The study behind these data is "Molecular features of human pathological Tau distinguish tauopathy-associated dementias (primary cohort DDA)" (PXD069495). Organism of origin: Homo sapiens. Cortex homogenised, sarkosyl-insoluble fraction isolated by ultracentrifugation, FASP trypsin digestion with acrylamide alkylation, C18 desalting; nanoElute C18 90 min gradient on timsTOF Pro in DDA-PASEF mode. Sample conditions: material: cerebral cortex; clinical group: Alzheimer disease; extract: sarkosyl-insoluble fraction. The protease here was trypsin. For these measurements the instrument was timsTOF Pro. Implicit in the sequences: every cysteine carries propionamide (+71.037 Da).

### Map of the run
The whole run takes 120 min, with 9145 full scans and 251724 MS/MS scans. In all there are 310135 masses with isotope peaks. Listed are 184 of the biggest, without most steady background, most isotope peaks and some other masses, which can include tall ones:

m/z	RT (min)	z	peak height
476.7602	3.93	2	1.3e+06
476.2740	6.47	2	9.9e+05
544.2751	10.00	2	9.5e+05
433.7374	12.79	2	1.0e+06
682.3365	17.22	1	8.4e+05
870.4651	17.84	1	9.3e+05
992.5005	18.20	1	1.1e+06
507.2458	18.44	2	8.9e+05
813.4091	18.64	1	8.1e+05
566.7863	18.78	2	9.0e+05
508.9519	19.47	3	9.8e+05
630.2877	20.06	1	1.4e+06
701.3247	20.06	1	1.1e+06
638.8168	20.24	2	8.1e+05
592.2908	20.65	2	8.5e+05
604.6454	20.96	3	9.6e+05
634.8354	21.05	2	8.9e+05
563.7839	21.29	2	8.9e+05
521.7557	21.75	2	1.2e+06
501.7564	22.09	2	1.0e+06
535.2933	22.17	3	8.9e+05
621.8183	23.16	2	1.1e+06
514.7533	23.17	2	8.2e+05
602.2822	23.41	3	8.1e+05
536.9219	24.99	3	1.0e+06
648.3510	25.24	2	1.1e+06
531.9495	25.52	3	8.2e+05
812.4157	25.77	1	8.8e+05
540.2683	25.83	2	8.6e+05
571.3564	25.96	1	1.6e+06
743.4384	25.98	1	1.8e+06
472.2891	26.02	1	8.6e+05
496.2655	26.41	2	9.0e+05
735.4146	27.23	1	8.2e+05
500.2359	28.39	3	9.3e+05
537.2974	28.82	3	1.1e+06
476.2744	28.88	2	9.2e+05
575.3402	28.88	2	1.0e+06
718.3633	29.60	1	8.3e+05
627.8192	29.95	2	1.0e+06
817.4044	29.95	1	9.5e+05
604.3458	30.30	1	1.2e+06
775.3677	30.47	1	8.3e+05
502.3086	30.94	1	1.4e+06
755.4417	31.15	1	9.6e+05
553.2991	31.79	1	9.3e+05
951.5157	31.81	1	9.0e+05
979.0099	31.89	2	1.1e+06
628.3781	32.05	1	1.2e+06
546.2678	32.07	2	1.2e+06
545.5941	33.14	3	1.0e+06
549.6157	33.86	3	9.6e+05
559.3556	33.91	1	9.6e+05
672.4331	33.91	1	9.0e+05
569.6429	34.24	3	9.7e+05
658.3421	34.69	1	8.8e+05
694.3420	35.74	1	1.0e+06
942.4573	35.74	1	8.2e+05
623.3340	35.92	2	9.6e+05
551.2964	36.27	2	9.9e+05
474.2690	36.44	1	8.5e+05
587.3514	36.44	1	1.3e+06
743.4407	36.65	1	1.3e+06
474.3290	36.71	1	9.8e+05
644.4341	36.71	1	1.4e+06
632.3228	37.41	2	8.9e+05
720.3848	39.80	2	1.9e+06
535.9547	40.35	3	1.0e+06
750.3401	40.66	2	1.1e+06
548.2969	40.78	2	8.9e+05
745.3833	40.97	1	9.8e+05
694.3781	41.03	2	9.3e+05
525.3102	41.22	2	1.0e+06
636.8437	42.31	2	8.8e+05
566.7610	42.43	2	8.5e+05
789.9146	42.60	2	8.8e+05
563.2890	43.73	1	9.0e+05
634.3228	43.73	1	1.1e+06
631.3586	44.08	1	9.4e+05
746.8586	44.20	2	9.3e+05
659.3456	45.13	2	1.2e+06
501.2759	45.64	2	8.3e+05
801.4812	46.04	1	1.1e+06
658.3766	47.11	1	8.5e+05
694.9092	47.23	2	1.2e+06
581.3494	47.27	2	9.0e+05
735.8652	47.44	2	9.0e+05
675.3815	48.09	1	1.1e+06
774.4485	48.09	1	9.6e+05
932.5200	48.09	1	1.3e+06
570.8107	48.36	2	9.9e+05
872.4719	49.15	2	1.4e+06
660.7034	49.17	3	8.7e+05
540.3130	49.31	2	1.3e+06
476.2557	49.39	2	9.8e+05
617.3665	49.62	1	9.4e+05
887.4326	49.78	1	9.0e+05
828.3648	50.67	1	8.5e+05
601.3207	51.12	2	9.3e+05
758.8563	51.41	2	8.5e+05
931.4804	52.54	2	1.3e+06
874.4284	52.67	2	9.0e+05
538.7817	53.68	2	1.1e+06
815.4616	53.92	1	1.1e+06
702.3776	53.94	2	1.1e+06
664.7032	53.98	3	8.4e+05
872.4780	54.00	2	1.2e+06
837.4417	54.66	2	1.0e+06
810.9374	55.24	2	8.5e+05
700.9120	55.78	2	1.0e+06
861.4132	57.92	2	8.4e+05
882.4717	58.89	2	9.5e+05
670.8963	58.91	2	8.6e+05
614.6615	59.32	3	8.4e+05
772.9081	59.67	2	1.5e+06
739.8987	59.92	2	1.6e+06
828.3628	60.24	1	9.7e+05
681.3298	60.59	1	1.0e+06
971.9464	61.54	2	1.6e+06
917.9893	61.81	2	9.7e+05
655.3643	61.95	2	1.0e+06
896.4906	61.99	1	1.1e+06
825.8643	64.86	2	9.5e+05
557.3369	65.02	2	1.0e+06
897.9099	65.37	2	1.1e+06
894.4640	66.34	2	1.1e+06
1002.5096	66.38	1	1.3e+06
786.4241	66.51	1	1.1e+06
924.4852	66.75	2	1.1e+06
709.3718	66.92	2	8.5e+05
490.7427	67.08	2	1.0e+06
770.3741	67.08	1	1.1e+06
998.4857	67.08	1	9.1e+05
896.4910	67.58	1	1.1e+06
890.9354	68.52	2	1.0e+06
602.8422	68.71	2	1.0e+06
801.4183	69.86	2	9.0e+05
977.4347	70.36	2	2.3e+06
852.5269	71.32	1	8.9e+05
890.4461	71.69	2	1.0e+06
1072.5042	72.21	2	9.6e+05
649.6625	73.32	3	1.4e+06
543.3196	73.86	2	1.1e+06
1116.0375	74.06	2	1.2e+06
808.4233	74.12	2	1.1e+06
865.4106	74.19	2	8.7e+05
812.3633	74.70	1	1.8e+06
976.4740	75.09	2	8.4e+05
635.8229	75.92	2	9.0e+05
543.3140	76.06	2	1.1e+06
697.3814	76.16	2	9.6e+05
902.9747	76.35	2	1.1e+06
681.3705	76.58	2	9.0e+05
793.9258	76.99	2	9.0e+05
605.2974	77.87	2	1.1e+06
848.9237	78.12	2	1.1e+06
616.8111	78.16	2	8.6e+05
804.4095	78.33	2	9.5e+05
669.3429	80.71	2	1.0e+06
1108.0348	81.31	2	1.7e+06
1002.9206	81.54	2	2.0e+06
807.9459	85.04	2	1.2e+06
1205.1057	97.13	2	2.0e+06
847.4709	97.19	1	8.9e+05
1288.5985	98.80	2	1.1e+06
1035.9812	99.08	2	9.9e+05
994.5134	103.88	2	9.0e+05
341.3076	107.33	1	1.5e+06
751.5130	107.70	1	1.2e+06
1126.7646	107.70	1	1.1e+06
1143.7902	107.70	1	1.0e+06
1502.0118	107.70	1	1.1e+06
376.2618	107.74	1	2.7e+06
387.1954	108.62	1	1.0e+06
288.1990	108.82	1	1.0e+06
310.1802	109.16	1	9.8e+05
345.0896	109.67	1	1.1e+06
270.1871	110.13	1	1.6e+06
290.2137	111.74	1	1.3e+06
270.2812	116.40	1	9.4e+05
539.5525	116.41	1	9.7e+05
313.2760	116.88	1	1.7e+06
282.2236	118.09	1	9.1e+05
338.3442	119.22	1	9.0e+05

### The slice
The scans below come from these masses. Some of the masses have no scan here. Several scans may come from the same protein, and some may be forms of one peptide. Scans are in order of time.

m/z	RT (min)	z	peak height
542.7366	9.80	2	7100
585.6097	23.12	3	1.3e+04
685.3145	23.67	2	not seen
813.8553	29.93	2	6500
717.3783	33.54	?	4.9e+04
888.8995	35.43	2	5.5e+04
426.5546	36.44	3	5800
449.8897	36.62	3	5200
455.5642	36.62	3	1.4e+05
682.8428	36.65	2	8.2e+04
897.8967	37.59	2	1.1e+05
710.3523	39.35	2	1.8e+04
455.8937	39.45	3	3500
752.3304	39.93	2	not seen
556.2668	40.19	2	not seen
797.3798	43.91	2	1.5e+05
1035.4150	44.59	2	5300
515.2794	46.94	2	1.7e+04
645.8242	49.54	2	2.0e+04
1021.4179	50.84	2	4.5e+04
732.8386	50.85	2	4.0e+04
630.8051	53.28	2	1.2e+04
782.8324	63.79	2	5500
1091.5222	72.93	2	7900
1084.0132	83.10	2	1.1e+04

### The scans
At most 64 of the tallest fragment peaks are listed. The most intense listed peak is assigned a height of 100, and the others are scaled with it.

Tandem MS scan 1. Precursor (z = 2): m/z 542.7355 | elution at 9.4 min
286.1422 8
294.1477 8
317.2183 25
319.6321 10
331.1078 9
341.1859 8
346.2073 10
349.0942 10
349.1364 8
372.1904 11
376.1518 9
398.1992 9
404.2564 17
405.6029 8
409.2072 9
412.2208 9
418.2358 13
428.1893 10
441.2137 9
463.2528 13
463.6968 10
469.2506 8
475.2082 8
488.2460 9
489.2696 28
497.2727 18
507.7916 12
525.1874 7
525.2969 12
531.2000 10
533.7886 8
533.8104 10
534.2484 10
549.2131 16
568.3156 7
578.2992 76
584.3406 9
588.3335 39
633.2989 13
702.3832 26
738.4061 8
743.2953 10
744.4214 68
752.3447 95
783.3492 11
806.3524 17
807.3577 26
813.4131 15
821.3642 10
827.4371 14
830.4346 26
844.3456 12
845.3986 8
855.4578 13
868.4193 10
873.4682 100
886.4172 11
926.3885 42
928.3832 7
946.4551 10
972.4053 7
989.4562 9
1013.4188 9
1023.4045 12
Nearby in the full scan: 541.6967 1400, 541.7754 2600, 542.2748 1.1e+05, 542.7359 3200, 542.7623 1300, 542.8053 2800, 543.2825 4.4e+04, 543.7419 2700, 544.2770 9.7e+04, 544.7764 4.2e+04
Assignment: ASCCCSLGK, 0.99
From: Fibrillin-1 (FBN1, P35555)
Annotation:
  752.3447 y6
  578.2992 y5
  926.3885 y7
  317.2183 y3
  404.2564 y4
  549.2131 internal-CCSL
  463.6968 y7(2+)
  1013.4188 y8

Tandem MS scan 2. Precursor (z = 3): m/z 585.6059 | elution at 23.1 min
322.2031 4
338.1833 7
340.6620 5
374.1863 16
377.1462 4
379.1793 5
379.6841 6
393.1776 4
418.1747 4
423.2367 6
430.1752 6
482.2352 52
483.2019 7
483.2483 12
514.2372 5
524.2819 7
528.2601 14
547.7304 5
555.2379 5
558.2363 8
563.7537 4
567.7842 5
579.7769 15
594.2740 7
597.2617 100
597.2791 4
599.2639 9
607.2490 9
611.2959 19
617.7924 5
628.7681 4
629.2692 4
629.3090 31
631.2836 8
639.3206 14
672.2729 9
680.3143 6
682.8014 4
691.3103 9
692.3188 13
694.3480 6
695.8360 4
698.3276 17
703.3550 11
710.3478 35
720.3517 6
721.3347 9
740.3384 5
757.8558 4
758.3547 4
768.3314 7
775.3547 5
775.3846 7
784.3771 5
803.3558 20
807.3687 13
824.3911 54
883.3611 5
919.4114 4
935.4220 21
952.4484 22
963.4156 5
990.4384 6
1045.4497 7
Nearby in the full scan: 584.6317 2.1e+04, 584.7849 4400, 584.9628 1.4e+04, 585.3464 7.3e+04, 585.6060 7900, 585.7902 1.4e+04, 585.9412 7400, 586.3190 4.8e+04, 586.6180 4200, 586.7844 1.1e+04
Assignment: KCAPGTCQNLDGSYR, 0.99
From: Fibrillin-1 (FBN1, P35555)
Annotation:
  597.2617 y5
  824.3911 y7
  482.2352 y4
  710.3478 y6
  629.3090 b6
  952.4484 y8
  935.4220 y8-NH3
  803.3558 b7
  611.2959 b6-H2O
  374.1863 b3
  579.7769 b10(2+)
  528.2601 b5
  807.3687 y7-NH3
  691.3103 y12(2+)
  558.2363 internal-PGTCQ
  1045.4497 b9
  338.1833 y2
  430.1752 internal-PGTC
  775.3547 a7
  555.2379 y9-NH3(2+)
  563.7537 y9(2+)
  393.1776 b7-H2O(2+)
  682.8014 y12-NH3(2+)
  629.2692 b11-NH3(2+) iso1
  628.7681 b11-NH3(2+)

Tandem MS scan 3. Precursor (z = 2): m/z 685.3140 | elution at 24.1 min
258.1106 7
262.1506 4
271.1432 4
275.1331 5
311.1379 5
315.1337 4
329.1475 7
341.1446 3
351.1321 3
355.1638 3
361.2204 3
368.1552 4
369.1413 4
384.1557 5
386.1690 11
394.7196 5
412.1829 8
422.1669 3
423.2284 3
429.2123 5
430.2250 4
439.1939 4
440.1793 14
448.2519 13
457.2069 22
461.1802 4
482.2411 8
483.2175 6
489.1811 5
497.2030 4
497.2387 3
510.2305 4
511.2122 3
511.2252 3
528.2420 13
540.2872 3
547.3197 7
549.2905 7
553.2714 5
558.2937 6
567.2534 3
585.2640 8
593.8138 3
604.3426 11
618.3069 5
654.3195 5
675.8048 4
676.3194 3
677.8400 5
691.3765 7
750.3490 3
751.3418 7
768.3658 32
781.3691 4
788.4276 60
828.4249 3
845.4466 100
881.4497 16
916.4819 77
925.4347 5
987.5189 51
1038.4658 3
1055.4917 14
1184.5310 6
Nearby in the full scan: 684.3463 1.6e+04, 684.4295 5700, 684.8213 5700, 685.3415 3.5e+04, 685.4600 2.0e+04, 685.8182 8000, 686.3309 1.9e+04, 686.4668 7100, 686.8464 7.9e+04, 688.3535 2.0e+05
Assignment: NAECINTAGSYR, 0.99
From: Fibrillin-1 (FBN1, P35555)
Annotation:
  768.3658 y7
  881.4497 y8
  1055.4917 y9
  528.2420 y9(2+)
  482.2411 y4
  751.3418 y7-NH3
  1184.5310 y10
  553.2714 y5
  654.3195 y6
  489.1811 b4
  315.1337 b3
  461.1802 a4
  1038.4658 y9-NH3
  750.3490 y7-H2O
  676.3194 p-H2O(2+)

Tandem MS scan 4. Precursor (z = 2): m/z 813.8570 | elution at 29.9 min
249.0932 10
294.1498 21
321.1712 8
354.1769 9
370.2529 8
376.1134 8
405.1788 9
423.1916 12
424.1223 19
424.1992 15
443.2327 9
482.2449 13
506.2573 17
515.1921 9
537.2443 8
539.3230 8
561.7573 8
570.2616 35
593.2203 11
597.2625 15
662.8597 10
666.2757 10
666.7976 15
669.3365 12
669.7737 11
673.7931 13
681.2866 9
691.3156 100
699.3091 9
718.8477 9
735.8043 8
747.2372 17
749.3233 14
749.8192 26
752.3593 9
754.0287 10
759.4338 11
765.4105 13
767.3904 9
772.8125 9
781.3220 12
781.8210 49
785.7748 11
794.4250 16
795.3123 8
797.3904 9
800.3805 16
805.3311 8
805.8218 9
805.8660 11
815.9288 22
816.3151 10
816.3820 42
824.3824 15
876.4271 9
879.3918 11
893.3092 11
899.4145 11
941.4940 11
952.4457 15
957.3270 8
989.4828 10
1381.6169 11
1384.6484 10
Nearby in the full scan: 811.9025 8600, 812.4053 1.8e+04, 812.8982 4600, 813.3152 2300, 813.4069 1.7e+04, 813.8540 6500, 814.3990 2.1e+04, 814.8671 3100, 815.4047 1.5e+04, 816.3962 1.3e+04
Compared with scan 2, the neutral mass is about 128.10 Da lighter. The peaks in common include that scan's y4, y5, y7, y8 and y12(2+).
Assignment: CAPGTCQNLDGSYR, 0.90
From: Fibrillin-1 (FBN1, P35555)
Annotation:
  691.3156 y12(2+)
  952.4457 y8
  824.3824 y7
  597.2625 y5
  482.2449 y4
  1381.6169 y12
  805.3311 p-NH3(2+)

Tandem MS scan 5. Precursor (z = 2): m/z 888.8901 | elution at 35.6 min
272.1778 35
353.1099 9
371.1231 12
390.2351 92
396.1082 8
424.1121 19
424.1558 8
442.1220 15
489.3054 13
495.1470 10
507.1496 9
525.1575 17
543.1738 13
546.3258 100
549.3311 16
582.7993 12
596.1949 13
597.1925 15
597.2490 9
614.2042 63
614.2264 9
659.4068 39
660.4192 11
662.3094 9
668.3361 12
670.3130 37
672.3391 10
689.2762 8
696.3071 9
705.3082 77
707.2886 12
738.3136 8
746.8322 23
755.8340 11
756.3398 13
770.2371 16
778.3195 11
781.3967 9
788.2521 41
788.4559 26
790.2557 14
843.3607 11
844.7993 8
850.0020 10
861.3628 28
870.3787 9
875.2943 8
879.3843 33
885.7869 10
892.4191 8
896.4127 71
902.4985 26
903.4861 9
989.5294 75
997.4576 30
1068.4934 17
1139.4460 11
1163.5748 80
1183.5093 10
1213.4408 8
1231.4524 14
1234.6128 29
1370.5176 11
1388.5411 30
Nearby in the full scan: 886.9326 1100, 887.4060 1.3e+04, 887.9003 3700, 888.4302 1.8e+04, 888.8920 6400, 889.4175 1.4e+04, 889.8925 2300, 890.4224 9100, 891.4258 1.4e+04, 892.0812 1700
Assignment: GDN(-17.03)GDTACSNEIGVGVSK, 0.70
From: Fibrillin-1 (FBN1, P35555), if the peptide is right
Annotation:
  546.3258 y6
  390.2351 y4
  1163.5748 y11
  989.5294 y10
  614.2042 b7
  788.2521 b8
  659.4068 y7
  1234.6128 y12
  902.4985 y9
  788.4559 y8
  424.1121 b5-H2O
  525.1575 b6-H2O
  770.2371 b8-H2O
  442.1220 b5
  1231.4524 b12
  489.3054 y5
  596.1949 b7-H2O
  543.1738 b6
  371.1231 internal-N(-17.03)GDT
  668.3361 y13(2+)
  1370.5176 b14-NH3
  875.2943 b9
  1213.4408 b12-H2O

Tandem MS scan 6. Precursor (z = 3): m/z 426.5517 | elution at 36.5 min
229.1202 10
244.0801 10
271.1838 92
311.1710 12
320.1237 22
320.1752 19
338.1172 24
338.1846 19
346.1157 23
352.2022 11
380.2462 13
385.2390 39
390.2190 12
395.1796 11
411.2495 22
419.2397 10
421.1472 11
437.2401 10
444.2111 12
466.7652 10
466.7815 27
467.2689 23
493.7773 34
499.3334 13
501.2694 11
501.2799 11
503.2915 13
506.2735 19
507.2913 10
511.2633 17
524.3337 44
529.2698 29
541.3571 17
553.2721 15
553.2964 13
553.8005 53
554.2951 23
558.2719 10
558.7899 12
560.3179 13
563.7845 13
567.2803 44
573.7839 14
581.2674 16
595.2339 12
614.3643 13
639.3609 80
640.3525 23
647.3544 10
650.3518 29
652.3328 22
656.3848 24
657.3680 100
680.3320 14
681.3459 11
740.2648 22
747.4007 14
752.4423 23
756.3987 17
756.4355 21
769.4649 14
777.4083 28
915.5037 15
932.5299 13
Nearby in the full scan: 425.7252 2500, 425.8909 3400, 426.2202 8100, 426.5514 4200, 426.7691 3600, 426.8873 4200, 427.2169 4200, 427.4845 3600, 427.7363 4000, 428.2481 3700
Assignment: GNCYLDIRPR, 0.99
From: Fibrillin-1 (FBN1, P35555)
Annotation:
  271.1838 y4(2+)
  639.3609 y5-NH3
  553.8005 y8(2+)
  524.3337 y4-NH3
  385.2390 y6(2+)
  656.3848 y5
  752.4423 y6-NH3
  346.1157 b3
  411.2495 y3-NH3
  541.3571 y4
  915.5037 y7-NH3
  769.4649 y6
  932.5299 y7
  466.7652 y7(2+)

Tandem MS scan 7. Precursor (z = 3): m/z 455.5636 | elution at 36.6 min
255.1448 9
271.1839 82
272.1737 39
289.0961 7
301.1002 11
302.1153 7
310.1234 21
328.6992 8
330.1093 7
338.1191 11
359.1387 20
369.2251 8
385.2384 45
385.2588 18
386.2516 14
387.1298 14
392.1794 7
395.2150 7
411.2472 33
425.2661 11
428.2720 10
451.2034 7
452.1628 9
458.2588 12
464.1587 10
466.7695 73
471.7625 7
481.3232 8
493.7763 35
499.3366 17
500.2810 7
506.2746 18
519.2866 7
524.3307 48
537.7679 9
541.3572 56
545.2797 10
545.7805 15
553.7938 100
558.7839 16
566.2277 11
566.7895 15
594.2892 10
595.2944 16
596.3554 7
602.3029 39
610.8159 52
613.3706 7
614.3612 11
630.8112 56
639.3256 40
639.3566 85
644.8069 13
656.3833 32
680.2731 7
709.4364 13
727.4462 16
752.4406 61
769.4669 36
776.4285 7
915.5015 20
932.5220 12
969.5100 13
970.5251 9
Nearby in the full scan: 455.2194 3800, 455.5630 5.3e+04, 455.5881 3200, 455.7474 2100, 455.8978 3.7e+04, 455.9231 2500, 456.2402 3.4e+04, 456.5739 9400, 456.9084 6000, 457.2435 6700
Against scan 6, this peptide measures about 87.04 Da heavier. The peaks in common include that scan's y4, y4(2+), y5, y6, y6(2+), y7, y7(2+) and y8(2+).
Assignment: SGNCYLDIRPR, 0.99
From: Fibrillin-1 (FBN1, P35555)
Annotation:
  553.7938 y8(2+)
  639.3566 y5-NH3
  271.1839 y4(2+)
  466.7695 y7(2+)
  752.4406 y6-NH3
  541.3572 y4
  630.8112 y10-NH3(2+)
  610.8159 y9(2+)
  524.3307 y4-NH3
  385.2384 y6(2+)
  639.3256 y10(2+)
  602.3029 y9-NH3(2+)
  272.1737 y2
  769.4669 y6
  411.2472 y3-NH3
  656.3833 y5
  310.1234 internal-CY-CO
  915.5015 y7-NH3
  932.5220 y7
  458.2588 y7-NH3(2+)
  566.2277 internal-CYLD
  338.1191 internal-CY
  428.2720 y3
  545.2797 y8-NH3(2+)
  452.1628 internal-NCY
  255.1448 y2-NH3
  328.6992 y5(2+)
  392.1794 internal-YLD
  289.0961 internal-NC
  451.2034 internal-CYL

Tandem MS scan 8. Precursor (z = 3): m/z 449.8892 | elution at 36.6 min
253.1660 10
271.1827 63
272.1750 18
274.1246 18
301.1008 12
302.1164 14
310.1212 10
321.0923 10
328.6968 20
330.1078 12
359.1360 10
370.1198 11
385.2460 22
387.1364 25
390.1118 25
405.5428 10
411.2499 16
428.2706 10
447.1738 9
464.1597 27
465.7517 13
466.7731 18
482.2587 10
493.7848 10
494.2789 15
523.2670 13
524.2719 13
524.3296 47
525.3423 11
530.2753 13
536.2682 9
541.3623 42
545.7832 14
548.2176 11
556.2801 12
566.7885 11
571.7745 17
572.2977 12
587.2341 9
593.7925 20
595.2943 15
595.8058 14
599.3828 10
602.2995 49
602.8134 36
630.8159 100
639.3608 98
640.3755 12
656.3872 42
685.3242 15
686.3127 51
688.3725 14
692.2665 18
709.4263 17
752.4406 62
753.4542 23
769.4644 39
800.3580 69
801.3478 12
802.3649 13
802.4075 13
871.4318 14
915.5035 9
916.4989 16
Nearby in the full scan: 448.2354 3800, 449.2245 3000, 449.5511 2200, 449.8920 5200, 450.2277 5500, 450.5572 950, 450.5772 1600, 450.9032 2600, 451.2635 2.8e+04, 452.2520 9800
Compared with scan 7, the neutral mass is about 17.02 Da lighter. Shared peaks include that scan's y2, y3, y4, y4(2+), y5, y5(2+), y6 and y7(2+). Shifted by that mass, divided by the ion's charge: that scan's y9(2+) to 602.2995, y10(2+) to 630.8159.
Assignment: SGN(-17.03)CYLDIRPR, 0.75
From: Fibrillin-1 (FBN1, P35555), if the peptide is right
Annotation:
  630.8159 y10(2+)
  639.3608 y5-NH3
  271.1827 y4(2+)
  752.4406 y6-NH3
  602.2995 y9(2+)
  524.3296 y4-NH3
  541.3623 y4
  656.3872 y5
  769.4644 y6
  593.7925 y9-NH3(2+)
  328.6968 y5(2+)
  272.1750 y2
  466.7731 y7(2+)
  692.2665 b6
  411.2499 y3-NH3
  548.2176 internal-N(-17.03)CYL
  428.2706 y3
  915.5035 y7-NH3

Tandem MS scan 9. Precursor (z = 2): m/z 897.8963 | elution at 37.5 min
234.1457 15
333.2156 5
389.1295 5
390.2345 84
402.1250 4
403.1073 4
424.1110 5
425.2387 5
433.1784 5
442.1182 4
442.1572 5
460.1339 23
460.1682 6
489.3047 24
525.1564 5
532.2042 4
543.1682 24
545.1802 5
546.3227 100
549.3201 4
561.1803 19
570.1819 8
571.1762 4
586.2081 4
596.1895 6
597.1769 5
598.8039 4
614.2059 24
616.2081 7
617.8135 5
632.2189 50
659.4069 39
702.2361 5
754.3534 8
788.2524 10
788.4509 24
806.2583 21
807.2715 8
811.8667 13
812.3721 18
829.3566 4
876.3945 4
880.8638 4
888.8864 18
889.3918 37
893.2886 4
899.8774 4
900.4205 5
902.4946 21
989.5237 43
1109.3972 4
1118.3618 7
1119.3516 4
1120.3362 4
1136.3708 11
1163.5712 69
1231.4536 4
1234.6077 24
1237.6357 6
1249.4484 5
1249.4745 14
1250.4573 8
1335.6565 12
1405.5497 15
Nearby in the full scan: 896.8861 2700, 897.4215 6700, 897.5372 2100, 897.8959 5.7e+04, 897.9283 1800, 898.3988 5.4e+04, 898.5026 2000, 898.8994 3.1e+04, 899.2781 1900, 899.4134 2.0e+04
Assignment: GDN(+0.98)GDTACSNEIGVGVSK, 0.98
From: Fibrillin-1 (FBN1, P35555)
Annotation:
  546.3227 y6
  390.2345 y4
  1163.5712 y11
  632.2189 b7
  989.5237 y10
  659.4069 y7
  889.3918 p-NH3(2+)
  1234.6077 y12
  489.3047 y5
  788.4509 y8
  543.1682 b6-H2O
  614.2059 b7-H2O
  460.1339 b5
  902.4946 y9
  806.2583 b8
  561.1803 b6
  888.8864 p-H2O(2+)
  812.3721 y16(2+) iso1
  234.1457 y2
  1405.5497 b14
  1249.4745 b12
  811.8667 y16(2+)
  1335.6565 y13
  1136.3708 b11
  788.2524 b8-H2O
  754.3534 y15(2+)
  1118.3618 b11-H2O
  389.1295 internal-N(+0.98)GDT
  617.8135 y12(2+)
  333.2156 y3
  1119.3516 b11-NH3
  442.1182 b5-H2O
  893.2886 b9
  1231.4536 b12-H2O
  403.1073 internal-DN(+0.98)GD

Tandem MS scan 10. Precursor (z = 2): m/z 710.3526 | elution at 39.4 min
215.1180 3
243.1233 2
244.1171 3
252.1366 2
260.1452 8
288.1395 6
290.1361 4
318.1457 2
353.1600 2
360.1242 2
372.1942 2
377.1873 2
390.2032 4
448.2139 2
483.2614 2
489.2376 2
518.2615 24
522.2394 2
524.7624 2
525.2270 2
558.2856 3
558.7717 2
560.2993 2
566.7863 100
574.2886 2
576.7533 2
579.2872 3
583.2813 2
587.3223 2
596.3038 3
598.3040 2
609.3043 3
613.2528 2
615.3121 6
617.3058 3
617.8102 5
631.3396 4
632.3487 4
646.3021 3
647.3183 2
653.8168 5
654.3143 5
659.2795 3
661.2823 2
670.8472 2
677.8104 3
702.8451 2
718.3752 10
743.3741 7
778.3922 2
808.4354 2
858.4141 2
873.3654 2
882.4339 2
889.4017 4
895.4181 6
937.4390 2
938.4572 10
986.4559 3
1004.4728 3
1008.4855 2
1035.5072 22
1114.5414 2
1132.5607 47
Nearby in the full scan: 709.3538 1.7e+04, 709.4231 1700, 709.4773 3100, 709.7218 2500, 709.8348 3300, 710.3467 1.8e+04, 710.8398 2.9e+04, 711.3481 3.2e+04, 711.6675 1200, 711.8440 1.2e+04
Assignment: ICPPGYSLQNEK, 0.99
From: Fibrillin-1 (FBN1, P35555)
Annotation:
  566.7863 y10(2+)
  1132.5607 y10
  518.2615 y4
  1035.5072 y9
  938.4572 y8
  718.3752 y6
  260.1452 a2
  288.1395 b2
  615.3121 internal-PPGYSL
  654.3143 y11(2+) iso1
  653.8168 y11(2+)
  390.2032 y3
  631.3396 y5
  1114.5414 y10-H2O
  252.1366 internal-PPG
  318.1457 internal-PGY
  372.1942 y3-H2O

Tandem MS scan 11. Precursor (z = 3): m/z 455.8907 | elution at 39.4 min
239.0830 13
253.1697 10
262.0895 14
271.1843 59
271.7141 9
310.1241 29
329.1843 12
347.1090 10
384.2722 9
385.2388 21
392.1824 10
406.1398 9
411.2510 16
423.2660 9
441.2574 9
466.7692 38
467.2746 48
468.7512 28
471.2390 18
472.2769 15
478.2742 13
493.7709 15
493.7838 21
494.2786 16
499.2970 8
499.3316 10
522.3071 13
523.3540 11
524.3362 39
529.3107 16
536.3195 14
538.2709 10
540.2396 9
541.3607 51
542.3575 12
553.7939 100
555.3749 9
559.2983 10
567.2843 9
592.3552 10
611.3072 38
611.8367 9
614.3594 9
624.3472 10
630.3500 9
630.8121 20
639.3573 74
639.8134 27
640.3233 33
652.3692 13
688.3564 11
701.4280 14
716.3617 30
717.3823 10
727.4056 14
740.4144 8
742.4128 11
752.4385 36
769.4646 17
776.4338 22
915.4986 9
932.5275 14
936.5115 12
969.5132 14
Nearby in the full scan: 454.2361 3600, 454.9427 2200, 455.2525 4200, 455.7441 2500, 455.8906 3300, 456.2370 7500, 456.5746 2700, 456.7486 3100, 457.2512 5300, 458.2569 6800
Compared with scan 7, the neutral mass is about 0.98 Da heavier. Recurring here: that scan's y4, y4(2+), y6, y6(2+), y7, y7(2+) and y8(2+). Moved by the same mass, divided by the ion's charge: scan 7's y9(2+) to 611.3072, y10(2+) to 639.8134.
Assignment: SGN(+0.98)CYLDIRPR, 0.99
From: Fibrillin-1 (FBN1, P35555)
Annotation:
  553.7939 y8(2+)
  639.3573 y5-NH3
  271.1843 y4(2+)
  541.3607 y4
  524.3362 y4-NH3
  466.7692 y7(2+)
  611.3072 y9(2+)
  752.4385 y6-NH3
  639.8134 y10(2+)
  385.2388 y6(2+)
  630.8121 y10-H2O(2+)
  769.4646 y6
  411.2510 y3-NH3
  932.5275 y7
  392.1824 internal-YLD
  915.4986 y7-NH3

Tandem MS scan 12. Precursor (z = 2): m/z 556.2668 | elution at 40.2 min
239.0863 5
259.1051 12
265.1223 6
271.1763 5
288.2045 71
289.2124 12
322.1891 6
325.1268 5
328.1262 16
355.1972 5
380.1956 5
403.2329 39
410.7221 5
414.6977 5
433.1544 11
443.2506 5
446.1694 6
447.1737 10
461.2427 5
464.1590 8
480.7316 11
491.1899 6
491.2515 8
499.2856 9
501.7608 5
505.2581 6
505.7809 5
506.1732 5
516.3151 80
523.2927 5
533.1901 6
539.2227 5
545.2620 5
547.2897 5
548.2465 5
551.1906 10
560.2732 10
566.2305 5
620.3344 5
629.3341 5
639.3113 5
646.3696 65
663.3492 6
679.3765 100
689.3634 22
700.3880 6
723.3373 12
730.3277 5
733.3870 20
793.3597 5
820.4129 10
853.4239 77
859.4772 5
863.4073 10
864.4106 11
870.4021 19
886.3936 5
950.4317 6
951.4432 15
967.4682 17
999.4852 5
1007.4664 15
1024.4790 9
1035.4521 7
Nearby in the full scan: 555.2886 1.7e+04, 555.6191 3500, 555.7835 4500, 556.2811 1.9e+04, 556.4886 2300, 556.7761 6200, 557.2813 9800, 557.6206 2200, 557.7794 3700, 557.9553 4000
Relative to scan 7, the neutral mass is about 253.15 Da lighter. Moved by the same mass: scan 7's y4 to 288.2045 (y2 here), y5 to 403.2329 (y3 here), y6 to 516.3151 (y4 here), y7 to 679.3765 (y5 here).
Assignment: SGNCYLDIR, 0.99
From: Fibrillin-1 (FBN1, P35555)
Annotation:
  679.3765 y5
  516.3151 y4
  853.4239 y6
  288.2045 y2
  403.2329 y3
  967.4682 y7
  1007.4664 y8-NH3
  259.1051 b3
  433.1544 b4
  1024.4790 y8
  499.2856 y4-NH3
  950.4317 y7-NH3
  271.1763 y2-NH3
  566.2305 internal-CYLD

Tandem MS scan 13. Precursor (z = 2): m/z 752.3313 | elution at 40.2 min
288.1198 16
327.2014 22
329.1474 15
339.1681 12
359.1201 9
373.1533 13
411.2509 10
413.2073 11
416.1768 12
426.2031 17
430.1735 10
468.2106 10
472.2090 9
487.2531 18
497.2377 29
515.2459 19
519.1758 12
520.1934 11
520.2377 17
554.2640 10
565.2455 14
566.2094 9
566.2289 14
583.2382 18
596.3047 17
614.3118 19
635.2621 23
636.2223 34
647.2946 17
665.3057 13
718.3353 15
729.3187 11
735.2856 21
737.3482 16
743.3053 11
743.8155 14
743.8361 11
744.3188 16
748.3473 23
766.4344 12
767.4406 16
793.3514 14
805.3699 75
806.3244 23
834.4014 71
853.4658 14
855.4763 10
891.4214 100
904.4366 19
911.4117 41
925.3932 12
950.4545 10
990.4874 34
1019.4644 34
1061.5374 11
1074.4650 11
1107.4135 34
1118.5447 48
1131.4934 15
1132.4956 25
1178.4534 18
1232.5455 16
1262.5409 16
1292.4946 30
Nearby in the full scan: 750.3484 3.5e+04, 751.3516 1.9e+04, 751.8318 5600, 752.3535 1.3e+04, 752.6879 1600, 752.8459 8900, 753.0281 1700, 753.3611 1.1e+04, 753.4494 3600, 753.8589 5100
Assignment: CPTGYYLN(+0.98)EDTR, 0.99
From: Fibrillin-1 (FBN1, P35555)
Annotation:
  911.4117 y7
  748.3473 y6
  635.2621 y5
  520.2377 y4
  744.3188 p-NH3(2+) iso1
  1232.5455 y10
  1131.4934 y9
  743.8155 p-NH3(2+)
  373.1533 b3
  665.3057 y11(2+)
  1074.4650 y8
  430.1735 b4

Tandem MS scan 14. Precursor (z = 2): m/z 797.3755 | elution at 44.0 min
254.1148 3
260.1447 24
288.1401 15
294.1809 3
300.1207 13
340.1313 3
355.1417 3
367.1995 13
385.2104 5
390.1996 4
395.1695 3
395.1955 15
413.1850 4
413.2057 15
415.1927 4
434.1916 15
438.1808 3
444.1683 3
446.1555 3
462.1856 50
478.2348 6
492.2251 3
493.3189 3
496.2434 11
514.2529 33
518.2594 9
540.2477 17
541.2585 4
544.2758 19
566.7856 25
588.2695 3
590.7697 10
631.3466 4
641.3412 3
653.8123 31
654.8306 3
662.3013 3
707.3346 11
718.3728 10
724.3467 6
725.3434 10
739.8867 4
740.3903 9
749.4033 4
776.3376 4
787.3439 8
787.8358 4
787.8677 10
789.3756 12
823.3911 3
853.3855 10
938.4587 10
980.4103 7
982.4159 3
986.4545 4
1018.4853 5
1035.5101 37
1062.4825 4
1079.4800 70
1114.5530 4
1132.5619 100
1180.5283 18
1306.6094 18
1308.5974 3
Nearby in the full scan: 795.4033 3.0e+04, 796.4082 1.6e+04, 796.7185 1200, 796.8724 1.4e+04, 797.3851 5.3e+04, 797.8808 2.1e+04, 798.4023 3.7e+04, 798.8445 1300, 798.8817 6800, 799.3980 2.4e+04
Relative to scan 10, the neutral mass is about 174.05 Da heavier. Shared peaks include that scan's y4, y5, y6, y8, y9, y10, y10(2+) and y11(2+). Moved by the same mass: that scan's b2 to 462.1856 (b3 here).
Assignment: CICPPGYSLQNEK, 0.99
From: Fibrillin-1 (FBN1, P35555)
Annotation:
  1132.5619 y10
  462.1856 b3
  1035.5101 y9
  653.8123 y11(2+)
  566.7856 y10(2+)
  260.1447 a2
  1306.6094 y11
  434.1916 a3
  288.1401 b2
  938.4587 y8
  718.3728 y6
  518.2594 y4
  1018.4853 y9-NH3
  1114.5530 y10-H2O
  631.3466 y5
  390.1996 y3
  444.1683 b3-H2O

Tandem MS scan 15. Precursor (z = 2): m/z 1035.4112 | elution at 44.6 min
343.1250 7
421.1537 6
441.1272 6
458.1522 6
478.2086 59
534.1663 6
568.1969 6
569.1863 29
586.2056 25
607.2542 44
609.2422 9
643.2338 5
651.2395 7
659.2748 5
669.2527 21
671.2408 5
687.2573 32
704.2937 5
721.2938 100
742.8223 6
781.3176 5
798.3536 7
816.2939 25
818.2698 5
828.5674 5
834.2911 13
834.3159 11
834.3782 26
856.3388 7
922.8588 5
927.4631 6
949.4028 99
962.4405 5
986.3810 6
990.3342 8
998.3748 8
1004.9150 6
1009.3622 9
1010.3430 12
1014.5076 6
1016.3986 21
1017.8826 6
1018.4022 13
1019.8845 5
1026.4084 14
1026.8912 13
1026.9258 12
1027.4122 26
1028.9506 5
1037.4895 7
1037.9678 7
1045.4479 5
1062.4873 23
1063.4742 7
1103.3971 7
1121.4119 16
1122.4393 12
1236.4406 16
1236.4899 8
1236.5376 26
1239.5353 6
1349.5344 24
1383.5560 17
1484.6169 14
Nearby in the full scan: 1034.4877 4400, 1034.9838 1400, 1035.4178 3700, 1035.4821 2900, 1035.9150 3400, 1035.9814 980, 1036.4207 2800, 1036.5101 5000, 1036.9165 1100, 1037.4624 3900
Assignment: (+27.99)-TNDDQTMCLDINECER, 0.30
From: Fibrillin-1 (FBN1, P35555), if the peptide is right
Annotation:
  721.2938 y5
  949.4028 y7
  478.2086 y3
  607.2542 y4
  1236.5376 y9
  834.3782 y6
  1349.5344 b11
  1062.4873 y8
  1121.4119 b9
  1236.4406 b10
  1026.4084 p-H2O(2+)
  834.2911 b7
  1026.8912 p-NH3(2+)
  990.3342 b8-H2O
  1045.4479 y8-NH3

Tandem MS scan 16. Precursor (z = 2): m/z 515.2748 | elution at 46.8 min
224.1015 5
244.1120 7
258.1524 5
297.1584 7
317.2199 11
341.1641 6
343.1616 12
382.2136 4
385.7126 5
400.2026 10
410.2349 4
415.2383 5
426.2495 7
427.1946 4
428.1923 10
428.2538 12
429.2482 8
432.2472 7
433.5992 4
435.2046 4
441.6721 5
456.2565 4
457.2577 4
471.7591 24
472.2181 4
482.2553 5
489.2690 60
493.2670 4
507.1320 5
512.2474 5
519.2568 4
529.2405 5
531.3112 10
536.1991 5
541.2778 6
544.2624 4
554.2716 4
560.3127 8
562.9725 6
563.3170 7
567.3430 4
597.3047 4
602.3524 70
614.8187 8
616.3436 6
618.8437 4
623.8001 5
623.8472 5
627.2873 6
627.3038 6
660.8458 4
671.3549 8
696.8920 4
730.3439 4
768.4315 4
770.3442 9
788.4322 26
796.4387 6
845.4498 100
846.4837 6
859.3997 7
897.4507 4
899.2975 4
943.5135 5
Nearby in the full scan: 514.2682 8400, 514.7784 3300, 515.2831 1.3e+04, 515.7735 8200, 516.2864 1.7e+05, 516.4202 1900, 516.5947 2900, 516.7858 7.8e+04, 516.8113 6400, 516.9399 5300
Assignment: SPGWIGDGIK, 0.99
From: Fibrillin-1 (FBN1, P35555)
Annotation:
  845.4498 y8
  602.3524 y6
  489.2690 y5
  788.4322 y7
  471.7591 y9(2+)
  343.1616 internal-IGDG
  317.2199 y3
  428.1923 b4
  770.3442 b8
  432.2472 y4
  341.1641 internal-PGW
  541.2778 b5
  224.1015 b3-H2O
  385.7126 y7-H2O(2+)
  472.2181 internal-WIGD

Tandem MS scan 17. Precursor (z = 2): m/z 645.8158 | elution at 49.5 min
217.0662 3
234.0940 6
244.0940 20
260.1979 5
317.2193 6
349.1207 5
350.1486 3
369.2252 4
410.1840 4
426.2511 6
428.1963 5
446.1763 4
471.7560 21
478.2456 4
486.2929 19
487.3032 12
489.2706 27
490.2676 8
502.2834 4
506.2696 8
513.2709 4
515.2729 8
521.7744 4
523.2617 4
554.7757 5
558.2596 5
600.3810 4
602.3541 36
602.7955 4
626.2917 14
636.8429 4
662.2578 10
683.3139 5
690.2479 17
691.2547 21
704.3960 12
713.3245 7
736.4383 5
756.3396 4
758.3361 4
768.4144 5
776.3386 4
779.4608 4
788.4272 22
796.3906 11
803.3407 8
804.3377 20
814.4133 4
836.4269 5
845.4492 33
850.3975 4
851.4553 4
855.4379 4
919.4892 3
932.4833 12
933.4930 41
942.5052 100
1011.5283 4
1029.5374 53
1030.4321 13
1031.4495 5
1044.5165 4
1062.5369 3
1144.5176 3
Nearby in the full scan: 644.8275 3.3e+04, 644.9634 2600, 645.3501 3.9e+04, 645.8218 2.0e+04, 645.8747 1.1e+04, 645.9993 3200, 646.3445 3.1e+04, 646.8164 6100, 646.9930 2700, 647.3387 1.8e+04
Compared with scan 16, this peptide measures about 261.08 Da heavier. Recurring here: scan 16's y3, y5, y6, y7, y8 and y9(2+).
Assignment: SCSPGWIGDGIK, 0.99
From: Fibrillin-1 (FBN1, P35555)
Annotation:
  942.5052 y9
  1029.5374 y10
  602.3541 y6
  845.4492 y8
  489.2706 y5
  788.4272 y7
  471.7560 y9(2+)
  626.2917 internal-PGWIGD
  515.2729 y10(2+)
  506.2696 y10-H2O(2+)
  234.0940 a2
  317.2193 y3
  260.1979 y2
  349.1207 b3
  428.1963 internal-SPGW
  1011.5283 y10-H2O
  446.1763 b4
  1144.5176 b11

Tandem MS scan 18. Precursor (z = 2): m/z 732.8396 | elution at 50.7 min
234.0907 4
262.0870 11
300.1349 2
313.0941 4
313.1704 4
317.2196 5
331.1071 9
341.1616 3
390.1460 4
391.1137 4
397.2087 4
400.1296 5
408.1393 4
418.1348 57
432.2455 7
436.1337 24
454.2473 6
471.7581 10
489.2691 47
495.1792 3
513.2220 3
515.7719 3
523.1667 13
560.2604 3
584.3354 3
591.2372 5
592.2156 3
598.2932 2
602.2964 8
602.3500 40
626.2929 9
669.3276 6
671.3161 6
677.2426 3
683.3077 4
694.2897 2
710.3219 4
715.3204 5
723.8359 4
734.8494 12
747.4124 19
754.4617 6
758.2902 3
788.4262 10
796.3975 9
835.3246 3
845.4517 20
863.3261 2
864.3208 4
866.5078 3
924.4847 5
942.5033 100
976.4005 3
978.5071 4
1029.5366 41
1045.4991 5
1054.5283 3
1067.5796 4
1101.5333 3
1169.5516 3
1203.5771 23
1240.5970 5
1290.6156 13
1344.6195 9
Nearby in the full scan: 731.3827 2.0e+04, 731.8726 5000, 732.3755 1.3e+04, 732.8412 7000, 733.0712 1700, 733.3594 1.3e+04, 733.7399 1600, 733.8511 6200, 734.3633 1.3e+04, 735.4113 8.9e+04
Against scan 17, this peptide measures about 174.05 Da heavier. Shared peaks include that scan's y3, y5, y6, y7, y8, y9, y9(2+) and y10. Shifted by that mass, divided by the ion's charge: that scan's b3 to 523.1667 (b4 here), y10(2+) to 602.2964 (y11(2+) here).
Assignment: CSCSPGWIGDGIK, 0.99
From: Fibrillin-1 (FBN1, P35555)
Annotation:
  942.5033 y9
  489.2691 y5
  1029.5366 y10
  602.3500 y6
  436.1337 b3
  1203.5771 y11
  845.4517 y8
  523.1667 b4
  1290.6156 y12
  262.0870 b2
  471.7581 y9(2+)
  788.4262 y7
  626.2929 internal-PGWIGD
  602.2964 y11(2+)
  432.2455 y4
  454.2473 internal-PGWI
  317.2196 y3
  924.4847 y9-H2O
  723.8359 p-H2O(2+)
  234.0907 a2
  408.1393 a3
  976.4005 b8
  341.1616 internal-PGW
  835.3246 a7
  584.3354 y6-H2O
  677.2426 b6
  863.3261 b7

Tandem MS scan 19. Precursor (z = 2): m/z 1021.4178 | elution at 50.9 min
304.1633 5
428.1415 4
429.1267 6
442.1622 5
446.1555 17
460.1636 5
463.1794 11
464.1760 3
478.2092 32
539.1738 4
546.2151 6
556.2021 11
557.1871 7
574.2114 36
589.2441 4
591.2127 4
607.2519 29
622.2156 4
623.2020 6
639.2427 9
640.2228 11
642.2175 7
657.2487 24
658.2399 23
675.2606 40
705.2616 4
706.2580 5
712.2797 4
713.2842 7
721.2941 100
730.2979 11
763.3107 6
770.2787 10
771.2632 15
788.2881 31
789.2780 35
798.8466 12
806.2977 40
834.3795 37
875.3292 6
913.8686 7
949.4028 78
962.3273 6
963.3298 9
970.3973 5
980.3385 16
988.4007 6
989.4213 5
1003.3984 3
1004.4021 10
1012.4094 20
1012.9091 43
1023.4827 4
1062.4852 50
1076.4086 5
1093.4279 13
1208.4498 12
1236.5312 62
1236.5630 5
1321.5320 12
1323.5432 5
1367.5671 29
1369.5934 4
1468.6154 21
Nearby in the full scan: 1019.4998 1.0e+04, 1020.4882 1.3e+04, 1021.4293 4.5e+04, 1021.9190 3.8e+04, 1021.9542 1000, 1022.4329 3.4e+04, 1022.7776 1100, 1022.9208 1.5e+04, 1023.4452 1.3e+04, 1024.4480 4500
Assignment: TNDDQTMCLDINECER, 0.99
From: Fibrillin-1 (FBN1, P35555)
Annotation:
  721.2941 y5
  949.4028 y7
  1236.5312 y9
  1062.4852 y8
  1012.9091 p-NH3(2+)
  806.2977 b7
  675.2606 b6
  834.3795 y6
  574.2114 b5
  789.2780 b7-NH3
  478.2092 y3
  788.2881 b7-H2O
  607.2519 y4
  1367.5671 y10
  657.2487 b6-H2O
  658.2399 b6-NH3
  1468.6154 y11
  1012.4094 p-H2O(2+)
  446.1555 b4
  980.3385 b8
  1093.4279 b9
  1208.4498 b10
  798.8466 y12(2+)
  1321.5320 b11
  556.2021 b5-H2O
  963.3298 b8-NH3
  557.1871 b5-NH3
  913.8686 y14(2+)
  962.3273 b8-H2O
  429.1267 b4-NH3
  546.2151 a5
  304.1633 y2
  460.1636 internal-DDQT
  1076.4086 b9-NH3
  589.2441 y4-H2O
  428.1415 b4-H2O

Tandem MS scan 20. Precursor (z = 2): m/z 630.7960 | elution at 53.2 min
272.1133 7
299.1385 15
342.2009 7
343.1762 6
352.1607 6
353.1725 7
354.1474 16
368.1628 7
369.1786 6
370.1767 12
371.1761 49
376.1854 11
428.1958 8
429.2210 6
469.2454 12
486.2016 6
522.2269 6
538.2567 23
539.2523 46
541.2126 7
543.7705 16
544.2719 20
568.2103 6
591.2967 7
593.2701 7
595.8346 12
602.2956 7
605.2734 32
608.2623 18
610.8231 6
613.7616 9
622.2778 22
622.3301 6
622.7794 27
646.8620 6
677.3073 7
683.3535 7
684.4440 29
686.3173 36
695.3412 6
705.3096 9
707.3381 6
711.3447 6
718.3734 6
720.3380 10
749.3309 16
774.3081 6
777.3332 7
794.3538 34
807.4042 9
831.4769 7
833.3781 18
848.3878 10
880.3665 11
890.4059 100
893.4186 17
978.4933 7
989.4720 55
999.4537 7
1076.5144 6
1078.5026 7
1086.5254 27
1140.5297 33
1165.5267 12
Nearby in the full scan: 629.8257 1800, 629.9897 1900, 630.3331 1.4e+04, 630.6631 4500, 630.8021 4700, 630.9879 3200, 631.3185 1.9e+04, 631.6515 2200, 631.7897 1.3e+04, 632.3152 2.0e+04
Assignment: CPVGFFYNDK, 0.99
From: Fibrillin-1 (FBN1, P35555)
Annotation:
  890.4059 y7
  989.4720 y8
  371.1761 b3
  539.2523 y4
  686.3173 y5
  1086.5254 y9
  622.7794 p-NH3(2+) iso1
  622.2778 p-NH3(2+)
  544.2719 y9(2+) iso1
  833.3781 y6
  543.7705 y9(2+)
  376.1854 y3
  428.1958 b4
  999.4537 b8
  343.1762 a3
  522.2269 y4-NH3

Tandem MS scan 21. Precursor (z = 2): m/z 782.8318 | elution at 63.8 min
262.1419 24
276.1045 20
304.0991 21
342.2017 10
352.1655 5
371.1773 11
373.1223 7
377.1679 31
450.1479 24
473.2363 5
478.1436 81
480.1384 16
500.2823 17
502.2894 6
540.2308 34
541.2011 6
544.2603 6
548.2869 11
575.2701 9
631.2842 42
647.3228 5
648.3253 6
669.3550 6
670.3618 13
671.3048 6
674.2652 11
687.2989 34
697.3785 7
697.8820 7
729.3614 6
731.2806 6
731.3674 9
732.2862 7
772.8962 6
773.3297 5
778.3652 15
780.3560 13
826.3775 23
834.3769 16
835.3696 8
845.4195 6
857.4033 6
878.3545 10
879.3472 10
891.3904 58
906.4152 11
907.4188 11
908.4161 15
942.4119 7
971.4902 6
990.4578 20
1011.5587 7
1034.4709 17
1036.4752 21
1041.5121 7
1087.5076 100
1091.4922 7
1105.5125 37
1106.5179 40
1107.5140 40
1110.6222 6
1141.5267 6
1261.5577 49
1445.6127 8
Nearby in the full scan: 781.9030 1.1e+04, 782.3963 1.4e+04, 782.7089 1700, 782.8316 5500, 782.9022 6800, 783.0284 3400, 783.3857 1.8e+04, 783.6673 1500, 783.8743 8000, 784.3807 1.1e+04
Assignment: CECPVGFFYN(+0.98)DK, 0.99
From: Fibrillin-1 (FBN1, P35555)
Annotation:
  1087.5076 y9
  478.1436 b3
  891.3904 y7
  1261.5577 y10
  631.2842 y10(2+)
  687.2989 y5
  540.2308 y4
  377.1679 y3
  450.1479 a3
  262.1419 y2
  304.0991 b2
  990.4578 y8
  276.1045 a2
  834.3769 y6
  548.2869 internal-PVGFF
  674.2652 b5
  371.1773 internal-CPV
  878.3545 b7
  544.2603 y9(2+)
  731.2806 b6
  352.1655 internal-GFF

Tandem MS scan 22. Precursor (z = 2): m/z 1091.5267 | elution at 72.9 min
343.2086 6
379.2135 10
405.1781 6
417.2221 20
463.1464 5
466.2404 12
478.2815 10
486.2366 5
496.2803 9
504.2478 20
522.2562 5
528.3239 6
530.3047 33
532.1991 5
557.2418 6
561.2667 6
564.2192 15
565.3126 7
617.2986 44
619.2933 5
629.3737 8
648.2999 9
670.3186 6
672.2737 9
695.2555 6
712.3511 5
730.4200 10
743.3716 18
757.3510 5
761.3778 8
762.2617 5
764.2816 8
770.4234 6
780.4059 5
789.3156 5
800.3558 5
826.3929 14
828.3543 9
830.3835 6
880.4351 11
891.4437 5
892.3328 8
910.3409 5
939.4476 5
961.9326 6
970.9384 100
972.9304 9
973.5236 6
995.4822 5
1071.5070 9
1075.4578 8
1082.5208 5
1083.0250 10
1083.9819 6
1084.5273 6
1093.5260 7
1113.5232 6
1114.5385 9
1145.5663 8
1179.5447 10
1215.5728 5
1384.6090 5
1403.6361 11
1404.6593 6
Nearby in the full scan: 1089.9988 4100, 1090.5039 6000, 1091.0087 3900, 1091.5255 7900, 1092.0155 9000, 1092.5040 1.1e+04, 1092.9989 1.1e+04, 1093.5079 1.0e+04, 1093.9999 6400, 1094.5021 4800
Assignment: EIPGVCENGVCINM(+15.99)VGSFR, 0.90
From: Fibrillin-1 (FBN1, P35555)
Annotation:
  826.3929 y7
  466.2404 y4
  1083.0250 p-H2O(2+) iso1
  496.2803 b5
  565.3126 y5
  961.9326 y17-NH3(2+)
  1113.5232 y9
  670.3186 b6
  712.3511 y6
  1082.5208 p-H2O(2+)

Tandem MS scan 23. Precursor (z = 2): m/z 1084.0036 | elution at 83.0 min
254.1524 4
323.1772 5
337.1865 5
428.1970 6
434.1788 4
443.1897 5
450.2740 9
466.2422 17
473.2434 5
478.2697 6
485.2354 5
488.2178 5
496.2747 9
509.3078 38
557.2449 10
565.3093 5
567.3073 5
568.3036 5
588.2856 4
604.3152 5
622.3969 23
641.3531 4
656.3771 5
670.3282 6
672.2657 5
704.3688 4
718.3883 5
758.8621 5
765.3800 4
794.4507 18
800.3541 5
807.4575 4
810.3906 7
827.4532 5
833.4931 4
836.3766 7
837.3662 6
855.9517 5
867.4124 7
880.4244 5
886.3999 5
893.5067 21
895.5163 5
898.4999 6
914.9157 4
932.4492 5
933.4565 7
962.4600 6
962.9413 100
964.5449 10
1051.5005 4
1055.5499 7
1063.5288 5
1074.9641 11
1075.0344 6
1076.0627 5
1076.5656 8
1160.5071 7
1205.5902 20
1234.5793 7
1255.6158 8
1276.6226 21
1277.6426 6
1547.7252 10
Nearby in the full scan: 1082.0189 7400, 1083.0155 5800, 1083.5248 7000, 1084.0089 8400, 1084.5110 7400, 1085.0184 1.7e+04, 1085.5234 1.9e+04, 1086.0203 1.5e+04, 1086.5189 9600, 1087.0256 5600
Compared with scan 22, this peptide measures about 15.05 Da lighter. Shared peaks include that scan's b5, b6, y4 and y5.
Assignment: EIPGVCEN(+0.98)GVCINMVGSFR, 0.65
From: Fibrillin-1 (FBN1, P35555), if the peptide is right
Annotation:
  962.9413 y17(2+)
  466.2422 y4
  496.2747 b5
  836.3766 y14(2+)
  810.3906 y7
  428.1970 internal-PGVC
  670.3282 b6
  478.2697 b5-H2O
  672.2657 internal-PGVCEN(+0.98)
  565.3093 y5
  254.1524 internal-PGV

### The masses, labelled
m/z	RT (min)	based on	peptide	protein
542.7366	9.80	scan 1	ASCCCSLGK	FBN1
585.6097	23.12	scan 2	KCAPGTCQNLDGSYR	FBN1
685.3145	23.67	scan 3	NAECINTAGSYR	FBN1
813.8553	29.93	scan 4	CAPGTCQNLDGSYR	FBN1
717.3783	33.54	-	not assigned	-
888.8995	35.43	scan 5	GDN(-17.03)GDTACSNEIGVGVSK (uncertain)	FBN1, if the peptide is right
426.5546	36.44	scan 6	GNCYLDIRPR	FBN1
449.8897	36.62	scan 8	SGN(-17.03)CYLDIRPR (uncertain)	FBN1, if the peptide is right
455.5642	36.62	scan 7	SGNCYLDIRPR	FBN1
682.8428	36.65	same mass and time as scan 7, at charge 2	SGNCYLDIRPR	FBN1
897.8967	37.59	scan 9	GDN(+0.98)GDTACSNEIGVGVSK	FBN1
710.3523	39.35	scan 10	ICPPGYSLQNEK	FBN1
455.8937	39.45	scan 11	SGN(+0.98)CYLDIRPR	FBN1
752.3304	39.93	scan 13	CPTGYYLN(+0.98)EDTR	FBN1
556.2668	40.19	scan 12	SGNCYLDIR	FBN1
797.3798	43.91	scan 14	CICPPGYSLQNEK	FBN1
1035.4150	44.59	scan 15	(+27.99)-TNDDQTMCLDINECER (only a guess)	FBN1, if the peptide is right
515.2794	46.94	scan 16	SPGWIGDGIK	FBN1
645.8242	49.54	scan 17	SCSPGWIGDGIK	FBN1
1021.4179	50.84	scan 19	TNDDQTMCLDINECER	FBN1
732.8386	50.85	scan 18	CSCSPGWIGDGIK	FBN1
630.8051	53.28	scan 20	CPVGFFYNDK	FBN1
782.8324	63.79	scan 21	CECPVGFFYN(+0.98)DK	FBN1
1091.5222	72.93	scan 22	EIPGVCENGVCINM(+15.99)VGSFR	FBN1
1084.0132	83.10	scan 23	EIPGVCEN(+0.98)GVCINMVGSFR (uncertain)	FBN1, if the peptide is right

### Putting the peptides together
- Scans 1, 2, 3, 4, 6, 7, 9, 10, 11, 12, 13, 14, 16, 17, 18, 19, 20, 21 and 22: 18 peptides of Fibrillin-1 (FBN1, P35555). These scans cover residues 1348-1360, 1531-1568, 1633-1644, 1772-1802, 1821-1832, 1882-1897 and 1983-2010 of its 2871 residues. Scans 5, 8, 15 and 23 may belong here too.